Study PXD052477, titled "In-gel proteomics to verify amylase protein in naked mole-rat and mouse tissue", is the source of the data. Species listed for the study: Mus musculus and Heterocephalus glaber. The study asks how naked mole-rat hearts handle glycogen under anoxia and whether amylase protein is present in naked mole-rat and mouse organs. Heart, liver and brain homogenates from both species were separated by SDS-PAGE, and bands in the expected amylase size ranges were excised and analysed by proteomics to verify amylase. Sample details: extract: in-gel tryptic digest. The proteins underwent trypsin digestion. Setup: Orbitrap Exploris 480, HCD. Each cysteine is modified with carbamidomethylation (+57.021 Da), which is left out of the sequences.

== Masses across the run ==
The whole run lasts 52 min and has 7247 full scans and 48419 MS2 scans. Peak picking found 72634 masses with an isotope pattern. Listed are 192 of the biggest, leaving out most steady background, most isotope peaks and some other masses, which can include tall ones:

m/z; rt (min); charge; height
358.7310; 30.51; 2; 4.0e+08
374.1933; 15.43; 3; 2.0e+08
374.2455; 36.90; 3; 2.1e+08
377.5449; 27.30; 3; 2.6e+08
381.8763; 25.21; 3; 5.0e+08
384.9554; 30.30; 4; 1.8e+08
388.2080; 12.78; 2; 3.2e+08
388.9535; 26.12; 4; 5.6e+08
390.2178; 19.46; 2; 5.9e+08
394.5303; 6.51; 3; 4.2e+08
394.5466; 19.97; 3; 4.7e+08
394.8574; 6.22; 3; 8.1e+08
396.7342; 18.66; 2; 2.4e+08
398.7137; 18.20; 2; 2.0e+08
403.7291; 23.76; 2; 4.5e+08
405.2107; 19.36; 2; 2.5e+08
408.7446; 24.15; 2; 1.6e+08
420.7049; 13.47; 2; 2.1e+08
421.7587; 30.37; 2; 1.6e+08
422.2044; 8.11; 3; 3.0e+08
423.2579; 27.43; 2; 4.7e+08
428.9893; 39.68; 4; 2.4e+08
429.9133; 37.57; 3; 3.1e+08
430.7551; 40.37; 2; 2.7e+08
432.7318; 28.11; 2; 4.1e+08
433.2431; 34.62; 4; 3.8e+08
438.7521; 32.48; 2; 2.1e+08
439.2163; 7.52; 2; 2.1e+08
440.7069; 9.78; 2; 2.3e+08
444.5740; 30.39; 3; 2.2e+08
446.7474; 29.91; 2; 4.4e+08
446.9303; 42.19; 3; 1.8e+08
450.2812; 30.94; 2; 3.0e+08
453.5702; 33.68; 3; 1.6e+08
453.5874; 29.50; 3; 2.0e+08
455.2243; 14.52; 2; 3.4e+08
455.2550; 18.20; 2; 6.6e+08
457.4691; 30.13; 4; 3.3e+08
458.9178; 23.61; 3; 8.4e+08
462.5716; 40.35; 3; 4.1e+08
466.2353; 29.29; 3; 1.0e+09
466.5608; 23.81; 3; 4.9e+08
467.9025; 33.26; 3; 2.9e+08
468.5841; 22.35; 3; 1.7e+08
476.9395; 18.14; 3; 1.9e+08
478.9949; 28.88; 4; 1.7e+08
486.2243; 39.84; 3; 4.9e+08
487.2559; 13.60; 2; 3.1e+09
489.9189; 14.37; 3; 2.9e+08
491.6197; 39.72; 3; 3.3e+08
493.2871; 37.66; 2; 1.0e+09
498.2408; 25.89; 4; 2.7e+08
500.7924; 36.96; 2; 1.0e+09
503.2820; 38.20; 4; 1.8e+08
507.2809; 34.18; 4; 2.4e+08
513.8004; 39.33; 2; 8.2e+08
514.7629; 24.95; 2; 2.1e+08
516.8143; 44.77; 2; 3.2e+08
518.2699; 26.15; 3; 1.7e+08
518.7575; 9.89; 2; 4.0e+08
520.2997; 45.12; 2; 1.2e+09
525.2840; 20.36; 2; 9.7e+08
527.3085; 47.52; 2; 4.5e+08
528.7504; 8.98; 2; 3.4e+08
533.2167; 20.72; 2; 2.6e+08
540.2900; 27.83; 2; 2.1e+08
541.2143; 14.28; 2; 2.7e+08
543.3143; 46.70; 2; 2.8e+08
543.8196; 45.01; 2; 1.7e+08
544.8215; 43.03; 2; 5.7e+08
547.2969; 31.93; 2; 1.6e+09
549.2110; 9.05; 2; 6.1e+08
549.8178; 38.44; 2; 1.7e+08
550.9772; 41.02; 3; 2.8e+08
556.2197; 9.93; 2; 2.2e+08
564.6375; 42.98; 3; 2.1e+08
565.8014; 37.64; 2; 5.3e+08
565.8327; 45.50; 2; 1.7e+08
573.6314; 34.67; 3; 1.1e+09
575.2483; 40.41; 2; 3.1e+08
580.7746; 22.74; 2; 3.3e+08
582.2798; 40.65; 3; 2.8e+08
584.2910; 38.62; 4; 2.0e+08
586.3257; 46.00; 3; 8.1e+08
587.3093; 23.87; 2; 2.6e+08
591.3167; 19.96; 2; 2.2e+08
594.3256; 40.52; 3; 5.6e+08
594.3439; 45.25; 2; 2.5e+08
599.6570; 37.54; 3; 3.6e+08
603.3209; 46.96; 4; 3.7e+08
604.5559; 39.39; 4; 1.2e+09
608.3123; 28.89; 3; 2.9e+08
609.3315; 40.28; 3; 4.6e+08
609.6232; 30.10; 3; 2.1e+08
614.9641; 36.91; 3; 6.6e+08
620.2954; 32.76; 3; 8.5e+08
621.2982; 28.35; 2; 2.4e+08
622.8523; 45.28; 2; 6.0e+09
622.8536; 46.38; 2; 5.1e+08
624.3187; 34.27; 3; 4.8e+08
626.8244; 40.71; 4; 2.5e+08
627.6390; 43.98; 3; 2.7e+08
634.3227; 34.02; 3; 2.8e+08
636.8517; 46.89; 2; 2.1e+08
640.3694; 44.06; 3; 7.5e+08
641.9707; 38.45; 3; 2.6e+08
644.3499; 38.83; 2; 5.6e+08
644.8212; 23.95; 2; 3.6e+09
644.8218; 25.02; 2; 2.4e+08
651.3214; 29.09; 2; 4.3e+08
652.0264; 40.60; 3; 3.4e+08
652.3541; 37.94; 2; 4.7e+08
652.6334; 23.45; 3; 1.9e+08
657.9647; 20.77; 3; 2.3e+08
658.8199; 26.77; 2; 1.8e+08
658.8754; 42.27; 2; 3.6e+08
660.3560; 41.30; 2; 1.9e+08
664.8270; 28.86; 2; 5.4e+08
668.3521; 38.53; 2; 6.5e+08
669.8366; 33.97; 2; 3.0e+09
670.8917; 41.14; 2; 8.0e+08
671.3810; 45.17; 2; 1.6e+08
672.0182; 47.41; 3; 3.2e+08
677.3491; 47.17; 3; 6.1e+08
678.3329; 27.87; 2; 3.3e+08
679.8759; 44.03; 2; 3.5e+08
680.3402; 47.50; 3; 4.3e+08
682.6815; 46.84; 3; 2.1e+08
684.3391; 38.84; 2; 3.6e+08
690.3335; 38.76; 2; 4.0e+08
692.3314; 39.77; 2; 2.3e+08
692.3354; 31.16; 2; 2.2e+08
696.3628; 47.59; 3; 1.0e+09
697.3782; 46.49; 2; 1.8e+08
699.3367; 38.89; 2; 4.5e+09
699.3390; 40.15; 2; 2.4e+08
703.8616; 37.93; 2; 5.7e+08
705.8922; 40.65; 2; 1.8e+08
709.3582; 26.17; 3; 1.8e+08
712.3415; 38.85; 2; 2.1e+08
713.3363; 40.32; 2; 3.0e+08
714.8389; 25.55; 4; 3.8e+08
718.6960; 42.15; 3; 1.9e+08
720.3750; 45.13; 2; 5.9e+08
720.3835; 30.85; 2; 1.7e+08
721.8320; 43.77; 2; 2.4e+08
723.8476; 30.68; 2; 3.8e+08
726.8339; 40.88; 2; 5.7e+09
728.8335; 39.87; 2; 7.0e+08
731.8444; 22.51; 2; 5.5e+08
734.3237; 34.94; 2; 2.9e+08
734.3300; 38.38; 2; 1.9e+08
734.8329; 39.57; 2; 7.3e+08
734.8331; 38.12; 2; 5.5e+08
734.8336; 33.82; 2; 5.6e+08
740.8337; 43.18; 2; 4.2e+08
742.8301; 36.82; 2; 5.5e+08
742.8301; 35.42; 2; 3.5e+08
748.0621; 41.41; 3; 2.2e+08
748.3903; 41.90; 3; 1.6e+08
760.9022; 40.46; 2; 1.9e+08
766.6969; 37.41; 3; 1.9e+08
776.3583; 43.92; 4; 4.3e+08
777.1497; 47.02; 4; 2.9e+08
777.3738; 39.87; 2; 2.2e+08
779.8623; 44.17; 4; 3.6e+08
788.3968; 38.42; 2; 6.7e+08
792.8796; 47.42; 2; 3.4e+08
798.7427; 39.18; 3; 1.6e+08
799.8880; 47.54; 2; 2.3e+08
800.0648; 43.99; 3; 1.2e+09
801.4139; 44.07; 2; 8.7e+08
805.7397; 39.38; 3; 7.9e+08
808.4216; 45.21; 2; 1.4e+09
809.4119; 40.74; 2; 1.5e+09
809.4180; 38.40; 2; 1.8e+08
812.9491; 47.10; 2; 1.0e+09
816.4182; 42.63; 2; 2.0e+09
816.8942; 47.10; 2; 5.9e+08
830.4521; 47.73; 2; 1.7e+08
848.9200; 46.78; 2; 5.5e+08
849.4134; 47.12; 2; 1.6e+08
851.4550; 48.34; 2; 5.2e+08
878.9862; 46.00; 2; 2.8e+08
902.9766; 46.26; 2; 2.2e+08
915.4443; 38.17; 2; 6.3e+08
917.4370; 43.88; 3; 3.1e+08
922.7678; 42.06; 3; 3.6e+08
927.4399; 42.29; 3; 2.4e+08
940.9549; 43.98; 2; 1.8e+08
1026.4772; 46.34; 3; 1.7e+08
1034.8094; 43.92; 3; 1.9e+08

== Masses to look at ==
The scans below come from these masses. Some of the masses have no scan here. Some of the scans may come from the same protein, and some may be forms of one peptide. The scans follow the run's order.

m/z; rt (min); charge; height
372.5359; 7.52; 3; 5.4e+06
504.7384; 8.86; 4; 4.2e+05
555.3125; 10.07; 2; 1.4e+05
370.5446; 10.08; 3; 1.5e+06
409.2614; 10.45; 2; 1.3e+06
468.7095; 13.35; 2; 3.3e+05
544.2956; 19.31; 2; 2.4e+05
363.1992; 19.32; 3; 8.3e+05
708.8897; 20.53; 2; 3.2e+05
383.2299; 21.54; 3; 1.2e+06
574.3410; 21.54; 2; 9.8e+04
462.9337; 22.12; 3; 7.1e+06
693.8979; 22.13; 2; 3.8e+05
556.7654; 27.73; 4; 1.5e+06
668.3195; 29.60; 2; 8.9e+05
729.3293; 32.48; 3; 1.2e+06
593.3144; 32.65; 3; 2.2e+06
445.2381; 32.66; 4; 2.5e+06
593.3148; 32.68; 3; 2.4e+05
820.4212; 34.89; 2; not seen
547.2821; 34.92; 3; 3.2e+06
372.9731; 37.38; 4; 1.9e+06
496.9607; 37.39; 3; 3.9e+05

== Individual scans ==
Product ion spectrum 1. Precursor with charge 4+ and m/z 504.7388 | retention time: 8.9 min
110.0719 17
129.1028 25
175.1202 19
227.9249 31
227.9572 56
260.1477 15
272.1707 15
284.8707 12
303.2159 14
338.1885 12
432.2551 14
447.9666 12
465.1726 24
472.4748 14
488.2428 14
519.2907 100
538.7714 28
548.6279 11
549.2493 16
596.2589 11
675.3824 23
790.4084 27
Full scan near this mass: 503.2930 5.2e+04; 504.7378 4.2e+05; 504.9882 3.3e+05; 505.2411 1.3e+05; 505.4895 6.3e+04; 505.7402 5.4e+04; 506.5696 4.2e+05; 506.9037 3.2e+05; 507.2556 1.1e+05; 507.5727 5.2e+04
ID: ETHDEKEATGQDGVSEKR
Confidence in the match: very likely
Assignments:
imm H: 110.0719
y1: 175.1202
y4++: 260.1477
y2: 303.2159
y6++: 338.1885
y3: 432.2551
b4-H2O: 465.1726
y17++++: 472.4748
y9++: 488.2428
y4: 519.2907
y10++: 538.7714
y6: 675.3824
y7: 790.4084

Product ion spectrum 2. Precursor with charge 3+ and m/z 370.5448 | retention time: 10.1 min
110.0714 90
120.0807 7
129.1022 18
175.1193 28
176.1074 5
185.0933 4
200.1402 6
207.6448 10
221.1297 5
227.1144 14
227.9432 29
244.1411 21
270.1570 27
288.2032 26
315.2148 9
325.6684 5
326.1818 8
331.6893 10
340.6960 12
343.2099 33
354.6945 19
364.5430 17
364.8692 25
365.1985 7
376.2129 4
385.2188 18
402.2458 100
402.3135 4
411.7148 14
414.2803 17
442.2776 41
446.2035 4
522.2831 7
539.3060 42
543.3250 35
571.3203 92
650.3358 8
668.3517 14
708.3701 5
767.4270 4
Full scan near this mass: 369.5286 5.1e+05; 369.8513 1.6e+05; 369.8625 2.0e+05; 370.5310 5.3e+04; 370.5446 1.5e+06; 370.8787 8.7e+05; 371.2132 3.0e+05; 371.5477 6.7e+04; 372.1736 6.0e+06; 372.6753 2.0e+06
ID: SRVVEHNIR
Confidence in the match: near certain
Assignments:
imm H: 110.0714
y1: 175.1193
b2-NH3: 227.1144
b2: 244.1411
y4++: 270.1570
y2: 288.2032
a3: 315.2148
y5-H2O++: 325.6684
b3-NH3: 326.1818
b3: 343.2099
b6++: 354.6945
precursor-H2O+++: 364.5430
precursor-NH3+++: 364.8692
y3-NH3: 385.2188
y3: 402.2458
b7++: 411.7148
a4: 414.2803
b4: 442.2776
y4-NH3: 522.2831
y4: 539.3060
a5: 543.3250
b5: 571.3203
y5-H2O: 650.3358
y5: 668.3517

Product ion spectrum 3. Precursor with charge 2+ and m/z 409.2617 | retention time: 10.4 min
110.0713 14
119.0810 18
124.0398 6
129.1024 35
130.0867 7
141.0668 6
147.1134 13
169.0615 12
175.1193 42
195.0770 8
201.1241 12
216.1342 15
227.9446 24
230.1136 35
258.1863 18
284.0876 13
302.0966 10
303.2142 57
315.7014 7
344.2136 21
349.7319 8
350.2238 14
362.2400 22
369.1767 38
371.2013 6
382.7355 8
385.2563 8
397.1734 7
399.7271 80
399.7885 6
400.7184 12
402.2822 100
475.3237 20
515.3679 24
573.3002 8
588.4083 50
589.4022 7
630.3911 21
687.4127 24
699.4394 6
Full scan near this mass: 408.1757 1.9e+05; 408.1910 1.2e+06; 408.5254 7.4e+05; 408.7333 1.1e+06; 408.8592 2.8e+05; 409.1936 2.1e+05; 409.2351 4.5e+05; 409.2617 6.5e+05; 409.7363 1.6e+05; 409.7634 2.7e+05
ID: TQIISKK
Confidence in the match: very likely
Assignments:
y1-H2O: 129.1024
y1-NH3: 130.0867
y1: 147.1134
b2: 230.1136
y6-H2O++: 349.7319
y6-NH3++: 350.2238
y3: 362.2400
y4: 475.3237
y5: 588.4083
y6-NH3: 699.4394
Probable co-eluting peptide: EGDLVKR [z=2] - y1 175.1193, b3 302.0966, y2 303.2142, y3 402.2822, y4 515.3679, y5 630.3911, y6 687.4127

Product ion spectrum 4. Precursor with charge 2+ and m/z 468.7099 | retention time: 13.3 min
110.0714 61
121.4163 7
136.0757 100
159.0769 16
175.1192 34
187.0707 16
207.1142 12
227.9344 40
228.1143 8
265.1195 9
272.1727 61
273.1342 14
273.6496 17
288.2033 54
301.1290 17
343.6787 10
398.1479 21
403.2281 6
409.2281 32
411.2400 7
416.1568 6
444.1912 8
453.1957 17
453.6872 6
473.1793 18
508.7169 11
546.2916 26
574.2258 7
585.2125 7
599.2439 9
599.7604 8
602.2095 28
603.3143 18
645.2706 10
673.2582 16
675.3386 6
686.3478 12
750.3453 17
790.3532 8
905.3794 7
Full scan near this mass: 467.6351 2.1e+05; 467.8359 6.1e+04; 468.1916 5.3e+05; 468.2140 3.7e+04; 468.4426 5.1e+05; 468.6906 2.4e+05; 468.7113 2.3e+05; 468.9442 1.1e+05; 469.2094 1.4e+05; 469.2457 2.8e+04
ID: GEM[Oxidation]EADIR
Confidence in the match: near certain
Assignments:
a2: 159.0769
y1: 175.1192
b2: 187.0707
y2: 288.2033
y3: 403.2281
b6-CH4SO: 585.2125
y5: 603.3143
y6-CH4SO: 686.3478
y6: 750.3453

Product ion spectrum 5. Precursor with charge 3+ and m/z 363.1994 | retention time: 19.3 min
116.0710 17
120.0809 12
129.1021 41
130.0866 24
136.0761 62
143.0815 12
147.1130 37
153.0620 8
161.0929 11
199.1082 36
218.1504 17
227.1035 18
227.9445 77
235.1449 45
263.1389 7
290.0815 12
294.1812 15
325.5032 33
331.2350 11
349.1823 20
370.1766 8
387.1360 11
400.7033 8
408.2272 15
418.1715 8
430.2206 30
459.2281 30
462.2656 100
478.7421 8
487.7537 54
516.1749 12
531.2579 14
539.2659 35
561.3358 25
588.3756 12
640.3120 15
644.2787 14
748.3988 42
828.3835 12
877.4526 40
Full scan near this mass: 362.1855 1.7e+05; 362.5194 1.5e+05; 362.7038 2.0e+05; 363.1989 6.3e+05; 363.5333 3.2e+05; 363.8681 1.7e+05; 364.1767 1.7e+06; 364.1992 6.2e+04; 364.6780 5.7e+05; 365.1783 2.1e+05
ID: LPECEKLAK
Confidence in the match: near certain
Assignments:
y1-H2O: 129.1021
y1-NH3: 130.0866
y1: 147.1130
y2: 218.1504
y8+++: 325.5032
y3: 331.2350
b6-H2O++: 370.1766
int. PEC: 387.1360
y7-H2O++: 430.2206
y8++: 487.7537
int. PECE: 516.1749
int. CEKL: 531.2579
y5: 588.3756
y6: 748.3988
y7: 877.4526

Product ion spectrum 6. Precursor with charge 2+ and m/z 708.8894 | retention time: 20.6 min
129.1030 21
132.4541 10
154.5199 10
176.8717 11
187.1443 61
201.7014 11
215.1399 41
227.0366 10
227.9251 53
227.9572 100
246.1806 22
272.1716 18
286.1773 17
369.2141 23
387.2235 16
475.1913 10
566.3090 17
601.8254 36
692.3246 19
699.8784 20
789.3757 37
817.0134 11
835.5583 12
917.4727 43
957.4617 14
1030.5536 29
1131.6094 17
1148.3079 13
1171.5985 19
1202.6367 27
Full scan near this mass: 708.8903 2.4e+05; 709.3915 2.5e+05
ID: TLATIKEQNGDVK
Confidence in the match: near certain
Assignments:
y1-H2O: 129.1030
a2: 187.1443
b2: 215.1399
y2: 246.1806
b3: 286.1773
b4-H2O: 369.2141
b4: 387.2235
y10++: 566.3090
y11++: 601.8254
precursor-H2O++: 699.8784
y7: 789.3757
y8: 917.4727
y9: 1030.5536
y10: 1131.6094
b11: 1171.5985
y11: 1202.6367

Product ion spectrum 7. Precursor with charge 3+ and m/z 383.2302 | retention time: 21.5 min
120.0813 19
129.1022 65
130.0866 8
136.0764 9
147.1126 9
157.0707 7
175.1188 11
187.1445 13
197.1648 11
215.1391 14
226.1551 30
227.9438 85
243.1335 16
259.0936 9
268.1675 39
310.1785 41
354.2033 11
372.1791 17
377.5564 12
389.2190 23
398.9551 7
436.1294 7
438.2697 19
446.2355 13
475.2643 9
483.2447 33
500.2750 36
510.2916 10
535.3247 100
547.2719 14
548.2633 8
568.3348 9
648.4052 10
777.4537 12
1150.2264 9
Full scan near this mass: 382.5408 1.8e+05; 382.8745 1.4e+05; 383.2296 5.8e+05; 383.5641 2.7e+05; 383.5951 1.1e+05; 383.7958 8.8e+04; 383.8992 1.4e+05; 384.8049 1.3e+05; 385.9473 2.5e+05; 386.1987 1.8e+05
ID: KLEEIPKYK
Confidence in the match: near certain
Assignments:
y1-H2O: 129.1022
y1-NH3: 130.0866
imm Y: 136.0764
y1: 147.1126
int. LE-CO: 215.1391
int. PK: 226.1551
int. LE: 243.1335
int. EE: 259.0936
y4++: 268.1675
y2: 310.1785
b3-NH3: 354.2033
int. LEE: 372.1791
precursor-NH3+++: 377.5564
int. PKY: 389.2190
y3: 438.2697
b4-NH3: 483.2447
b4: 500.2750
y8++: 510.2916
y4: 535.3247
y5: 648.4052
y6: 777.4537

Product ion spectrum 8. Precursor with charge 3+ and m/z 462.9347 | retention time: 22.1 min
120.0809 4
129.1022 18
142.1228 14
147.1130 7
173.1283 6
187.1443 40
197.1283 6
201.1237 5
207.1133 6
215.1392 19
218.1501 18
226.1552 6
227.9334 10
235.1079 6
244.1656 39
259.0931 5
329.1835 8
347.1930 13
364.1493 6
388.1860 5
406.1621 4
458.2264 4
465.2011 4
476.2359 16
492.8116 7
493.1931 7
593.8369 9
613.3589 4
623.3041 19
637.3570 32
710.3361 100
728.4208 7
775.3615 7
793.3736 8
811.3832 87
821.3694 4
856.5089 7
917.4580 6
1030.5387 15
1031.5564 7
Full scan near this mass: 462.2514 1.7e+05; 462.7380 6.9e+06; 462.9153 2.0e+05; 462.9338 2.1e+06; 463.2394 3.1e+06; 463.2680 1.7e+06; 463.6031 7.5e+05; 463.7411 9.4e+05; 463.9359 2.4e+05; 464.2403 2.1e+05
ID: ISSDKKLEEIPK
Confidence in the match: near certain
Assignments:
y1-H2O: 129.1022
y1: 147.1130
a2: 173.1283
b2: 201.1237
y2-H2O: 226.1552
y2: 244.1656
y8++: 492.8116
y10++: 593.8369
y11++: 637.3570
y6: 728.4208
y7: 856.5089
b9: 1030.5387

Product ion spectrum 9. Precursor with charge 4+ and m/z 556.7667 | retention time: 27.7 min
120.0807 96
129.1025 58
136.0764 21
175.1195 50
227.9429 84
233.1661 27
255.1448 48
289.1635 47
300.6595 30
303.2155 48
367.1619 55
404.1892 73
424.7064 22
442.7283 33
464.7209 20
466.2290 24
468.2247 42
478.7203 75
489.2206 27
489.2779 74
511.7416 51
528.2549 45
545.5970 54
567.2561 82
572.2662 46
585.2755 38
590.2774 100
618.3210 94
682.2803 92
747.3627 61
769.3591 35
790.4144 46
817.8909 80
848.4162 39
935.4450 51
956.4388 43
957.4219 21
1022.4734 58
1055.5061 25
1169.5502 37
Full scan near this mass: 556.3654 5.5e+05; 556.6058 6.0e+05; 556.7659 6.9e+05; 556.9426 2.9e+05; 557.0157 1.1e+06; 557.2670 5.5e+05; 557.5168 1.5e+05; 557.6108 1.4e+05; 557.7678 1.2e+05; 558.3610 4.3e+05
ID: KGSSETPAT[Dehydrated]DVFSSTEEGEKR
Confidence in the match: toss-up
Not ruled out: KGSSETPATD[Dehydrated]VFSSTEEGEKR [long shot]
The site of the modification is ambiguous.
Assignments, assuming the first:
imm F: 120.0807
y1: 175.1195
b3-H2O: 255.1448
y5-H2O++: 300.6595
y2: 303.2155
int. PAT[Dehydrated]D: 367.1619
y7++: 424.7064
int. PAT[Dehydrated]DV: 466.2290
y8++: 468.2247
b10++: 478.7203
y4: 489.2779
y9++: 511.7416
b11++: 528.2549
y15+++: 545.5970
b6-H2O: 572.2662
y10++: 585.2755
b6: 590.2774
y5: 618.3210
y6: 747.3627
y14++: 769.3591
y15++: 817.8909
y7: 848.4162
y8: 935.4450
b10: 956.4388
y9: 1022.4734
b11: 1055.5061
y10: 1169.5502

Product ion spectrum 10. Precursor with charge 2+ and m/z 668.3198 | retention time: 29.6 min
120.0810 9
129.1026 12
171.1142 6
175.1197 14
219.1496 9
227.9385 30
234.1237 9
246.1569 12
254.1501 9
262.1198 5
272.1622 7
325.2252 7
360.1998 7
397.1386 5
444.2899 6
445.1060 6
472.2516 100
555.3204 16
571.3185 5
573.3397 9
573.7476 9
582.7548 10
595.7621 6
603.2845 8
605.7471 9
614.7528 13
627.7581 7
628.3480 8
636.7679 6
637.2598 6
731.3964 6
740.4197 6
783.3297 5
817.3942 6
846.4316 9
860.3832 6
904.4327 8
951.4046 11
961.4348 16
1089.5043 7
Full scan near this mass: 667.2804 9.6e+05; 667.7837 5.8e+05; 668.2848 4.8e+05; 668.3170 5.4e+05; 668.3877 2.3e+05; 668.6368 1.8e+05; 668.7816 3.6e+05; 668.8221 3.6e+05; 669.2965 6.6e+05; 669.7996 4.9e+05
ID: NFLTEQGADGAGR
Confidence in the match: very likely
Assignments:
imm F: 120.0810
y1: 175.1197
a2: 234.1237
b2: 262.1198
y4: 360.1998
y7: 603.2845
y9: 860.3832
y10: 961.4348

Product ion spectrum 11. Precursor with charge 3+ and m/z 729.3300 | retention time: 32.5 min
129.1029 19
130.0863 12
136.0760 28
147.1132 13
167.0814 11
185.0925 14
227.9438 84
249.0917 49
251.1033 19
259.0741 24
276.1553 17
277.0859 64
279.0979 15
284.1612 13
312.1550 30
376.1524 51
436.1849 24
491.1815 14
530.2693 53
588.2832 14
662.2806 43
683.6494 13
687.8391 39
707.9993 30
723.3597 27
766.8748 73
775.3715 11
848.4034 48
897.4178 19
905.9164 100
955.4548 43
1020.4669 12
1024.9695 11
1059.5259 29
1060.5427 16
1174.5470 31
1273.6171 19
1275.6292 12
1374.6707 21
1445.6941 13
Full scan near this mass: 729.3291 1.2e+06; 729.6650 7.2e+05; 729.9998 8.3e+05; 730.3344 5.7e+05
ID: M[Oxidation]EVDYSATVDQRLPECEK
Confidence in the match: near certain
Assignments:
y1-H2O: 129.1029
y1-NH3: 130.0863
imm Y: 136.0760
y1: 147.1132
a2: 249.0917
int. YS: 251.1033
b2-H2O: 259.0741
y2: 276.1553
b2: 277.0859
int. DY: 279.0979
b3-CH4SO: 312.1550
b3: 376.1524
y3: 436.1849
b4: 491.1815
y8++: 530.2693
y5: 662.2806
y11++: 687.8391
precursor-CH4SO+++: 707.9993
y12++: 723.3597
y13++: 766.8748
y6: 775.3715
y14++: 848.4034
y15-NH3++: 897.4178
y15++: 905.9164
y16++: 955.4548
y8: 1059.5259
y9: 1174.5470
y10: 1273.6171
y11: 1374.6707
y12: 1445.6941

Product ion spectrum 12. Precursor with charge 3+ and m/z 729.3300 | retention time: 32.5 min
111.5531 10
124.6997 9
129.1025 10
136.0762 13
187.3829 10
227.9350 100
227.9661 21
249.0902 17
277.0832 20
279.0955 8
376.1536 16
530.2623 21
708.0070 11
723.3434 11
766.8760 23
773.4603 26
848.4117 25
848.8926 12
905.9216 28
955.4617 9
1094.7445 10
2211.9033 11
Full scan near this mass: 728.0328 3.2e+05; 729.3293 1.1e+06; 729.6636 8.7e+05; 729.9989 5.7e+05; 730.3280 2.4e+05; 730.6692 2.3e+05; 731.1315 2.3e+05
Same precursor as scan 11 and at about the same time. The peaks in common include that scan's b2, b3, y8++, y12++, y13++, y14++, y15++ and y16++.
ID: M[Oxidation]EVDYSATVDQRLPECEK
Confidence in the match: very likely
Assignments:
y1-H2O: 129.1025
imm Y: 136.0762
a2: 249.0902
b2: 277.0832
b3: 376.1536
y8++: 530.2623
y12++: 723.3434
y13++: 766.8760
y14++: 848.4117
y15++: 905.9216
y16++: 955.4617

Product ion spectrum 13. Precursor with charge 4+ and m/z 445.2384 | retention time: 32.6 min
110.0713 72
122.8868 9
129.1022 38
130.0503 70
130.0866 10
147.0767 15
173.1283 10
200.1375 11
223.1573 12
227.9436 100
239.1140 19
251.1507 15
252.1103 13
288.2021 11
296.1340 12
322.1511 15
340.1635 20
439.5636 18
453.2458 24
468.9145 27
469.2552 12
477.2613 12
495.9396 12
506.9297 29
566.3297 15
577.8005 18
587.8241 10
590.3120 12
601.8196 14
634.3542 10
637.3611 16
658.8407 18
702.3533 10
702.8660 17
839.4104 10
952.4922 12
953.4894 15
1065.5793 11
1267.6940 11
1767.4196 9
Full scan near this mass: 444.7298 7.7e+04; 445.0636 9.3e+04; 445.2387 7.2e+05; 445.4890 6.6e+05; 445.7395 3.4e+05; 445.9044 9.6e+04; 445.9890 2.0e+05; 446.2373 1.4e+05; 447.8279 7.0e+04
ID: TTHLIAKEEMIHNLQ
Confidence in the match: near certain
Assignments:
imm H: 110.0713
y1-NH3: 130.0503
y1: 147.0767
int. AK: 200.1375
int. HL-CO: 223.1573
int. TH: 239.1140
int. HL: 251.1507
int. HN: 252.1103
b3-H2O: 322.1511
b3: 340.1635
b4: 453.2458
b12+++: 468.9145
b13+++: 506.9297
b5: 566.3297
b10++: 577.8005
b6: 637.3611
b12++: 702.8660
b11: 1267.6940

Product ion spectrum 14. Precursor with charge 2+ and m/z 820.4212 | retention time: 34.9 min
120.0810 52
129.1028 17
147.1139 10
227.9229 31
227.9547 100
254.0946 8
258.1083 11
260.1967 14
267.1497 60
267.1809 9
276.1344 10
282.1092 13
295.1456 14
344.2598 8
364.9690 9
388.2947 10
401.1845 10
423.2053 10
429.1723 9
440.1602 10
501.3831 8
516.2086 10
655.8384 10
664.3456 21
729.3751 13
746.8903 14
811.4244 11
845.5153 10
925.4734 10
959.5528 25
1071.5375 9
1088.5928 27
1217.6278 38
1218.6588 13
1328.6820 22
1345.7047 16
ID: FFQEENTENLKLK
Confidence in the match: near certain
Assignments:
imm F: 120.0810
y1-H2O: 129.1028
y1: 147.1139
int. QE: 258.1083
y2: 260.1967
a2: 267.1497
int. FQ: 276.1344
b2: 295.1456
y3: 388.2947
b3: 423.2053
y4: 501.3831
y11-H2O++: 664.3456
y12++: 746.8903
precursor-H2O++: 811.4244
y7: 845.5153
y8: 959.5528
y9: 1088.5928
y11-NH3: 1328.6820
y11: 1345.7047

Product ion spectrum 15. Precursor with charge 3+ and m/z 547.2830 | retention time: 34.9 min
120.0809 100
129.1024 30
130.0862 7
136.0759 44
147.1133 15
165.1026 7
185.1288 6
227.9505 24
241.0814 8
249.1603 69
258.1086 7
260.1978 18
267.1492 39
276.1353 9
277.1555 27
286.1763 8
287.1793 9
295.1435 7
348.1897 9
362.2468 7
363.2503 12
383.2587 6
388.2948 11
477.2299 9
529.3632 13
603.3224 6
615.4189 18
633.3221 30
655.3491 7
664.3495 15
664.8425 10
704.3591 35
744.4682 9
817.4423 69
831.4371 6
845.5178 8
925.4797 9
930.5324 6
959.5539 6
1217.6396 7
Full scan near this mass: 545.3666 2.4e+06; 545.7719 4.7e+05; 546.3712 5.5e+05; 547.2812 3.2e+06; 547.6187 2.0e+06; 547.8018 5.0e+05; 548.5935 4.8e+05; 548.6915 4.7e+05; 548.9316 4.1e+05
Same neutral mass as scan 14, at another charge and at about the same time. Shared peaks include that scan's b2, y1, y2, y3, y7 and y8.
ID: FFQEENTENLKLK
Confidence in the match: near certain
Assignments:
imm F: 120.0809
y1-H2O: 129.1024
y1-NH3: 130.0862
y1: 147.1133
y2: 260.1978
a2: 267.1492
b2: 295.1435
y3: 388.2948
y5: 615.4189
y11-H2O++: 664.3495
y11-NH3++: 664.8425
y6: 744.4682
y7: 845.5178
y8: 959.5539
y10: 1217.6396

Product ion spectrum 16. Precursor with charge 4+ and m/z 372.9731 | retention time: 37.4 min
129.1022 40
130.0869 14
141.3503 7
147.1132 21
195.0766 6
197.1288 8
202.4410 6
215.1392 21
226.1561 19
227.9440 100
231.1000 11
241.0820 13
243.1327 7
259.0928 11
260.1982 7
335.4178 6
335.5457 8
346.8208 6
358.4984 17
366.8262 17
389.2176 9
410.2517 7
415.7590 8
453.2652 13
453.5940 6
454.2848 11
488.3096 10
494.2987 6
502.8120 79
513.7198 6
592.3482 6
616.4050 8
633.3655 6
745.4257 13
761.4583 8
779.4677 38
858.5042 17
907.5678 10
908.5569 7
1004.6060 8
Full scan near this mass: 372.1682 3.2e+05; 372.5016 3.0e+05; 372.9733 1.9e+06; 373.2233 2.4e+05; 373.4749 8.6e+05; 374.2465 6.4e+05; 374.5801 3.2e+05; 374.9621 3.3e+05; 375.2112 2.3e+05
ID: LEEIPKYKDLLK
Confidence in the match: near certain
Assignments:
y1-H2O: 129.1022
y1-NH3: 130.0869
y1: 147.1132
a2: 215.1392
int. PK: 226.1561
int. EE-CO: 231.1000
int. EE-H2O: 241.0820
b2: 243.1327
int. EE: 259.0928
y2: 260.1982
y8+++: 335.5457
int. PKY: 389.2176
y7++: 454.2848
y4: 488.3096
y8-NH3++: 494.2987
y8++: 502.8120
y5: 616.4050
int. PKYKDL: 745.4257
y6-H2O: 761.4583
y6: 779.4677
y7: 907.5678

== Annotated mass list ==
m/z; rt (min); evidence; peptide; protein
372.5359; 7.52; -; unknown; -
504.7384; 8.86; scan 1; ETHDEKEATGQDGVSEKR; Chn1
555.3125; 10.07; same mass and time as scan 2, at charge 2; SRVVEHNIR; Psmd12
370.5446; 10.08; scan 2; SRVVEHNIR; Psmd12
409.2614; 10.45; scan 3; TQIISKK; Psmd12
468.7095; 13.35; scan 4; GEM[Oxidation]EADIR; Mpp2
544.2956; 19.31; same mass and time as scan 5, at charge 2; LPECEKLAK; Psmd12
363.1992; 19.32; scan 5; LPECEKLAK; Psmd12
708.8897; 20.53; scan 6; TLATIKEQNGDVK; Psmd12
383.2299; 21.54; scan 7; KLEEIPKYK; Psmd12
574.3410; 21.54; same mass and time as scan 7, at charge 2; KLEEIPKYK; Psmd12
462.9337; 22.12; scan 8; ISSDKKLEEIPK; Psmd12
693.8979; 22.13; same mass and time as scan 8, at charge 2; ISSDKKLEEIPK; Psmd12
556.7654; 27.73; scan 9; KGSSETPAT[Dehydrated]DVFSSTEEGEKR (site uncertain); Psmd12
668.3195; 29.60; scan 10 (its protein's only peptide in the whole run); NFLTEQGADGAGR; Neurod2 (rests on one peptide)
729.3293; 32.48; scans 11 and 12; M[Oxidation]EVDYSATVDQRLPECEK; Psmd12
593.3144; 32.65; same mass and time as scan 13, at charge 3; TTHLIAKEEMIHNLQ; Psmd12
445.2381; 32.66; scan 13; TTHLIAKEEMIHNLQ; Psmd12
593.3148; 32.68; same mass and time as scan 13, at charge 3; TTHLIAKEEMIHNLQ; Psmd12
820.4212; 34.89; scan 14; FFQEENTENLKLK; Psmd12
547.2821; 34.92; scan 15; FFQEENTENLKLK; Psmd12
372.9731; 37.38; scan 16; LEEIPKYKDLLK; Psmd12
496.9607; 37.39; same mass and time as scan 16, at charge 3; LEEIPKYKDLLK; Psmd12

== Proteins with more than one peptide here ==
- Scans 2, 3, 5, 6, 7, 8, 9, 11, 12, 13, 14, 15 and 16: 11 peptides of 26S proteasome non-ATPase regulatory subunit 12 (Psmd12, Q9D8W5, Mus musculus). These scans cover residues 16-36, 148-160, 202-208, 213-225, 290-307, 330-350, 356-364 and 442-456 of its 456 residues.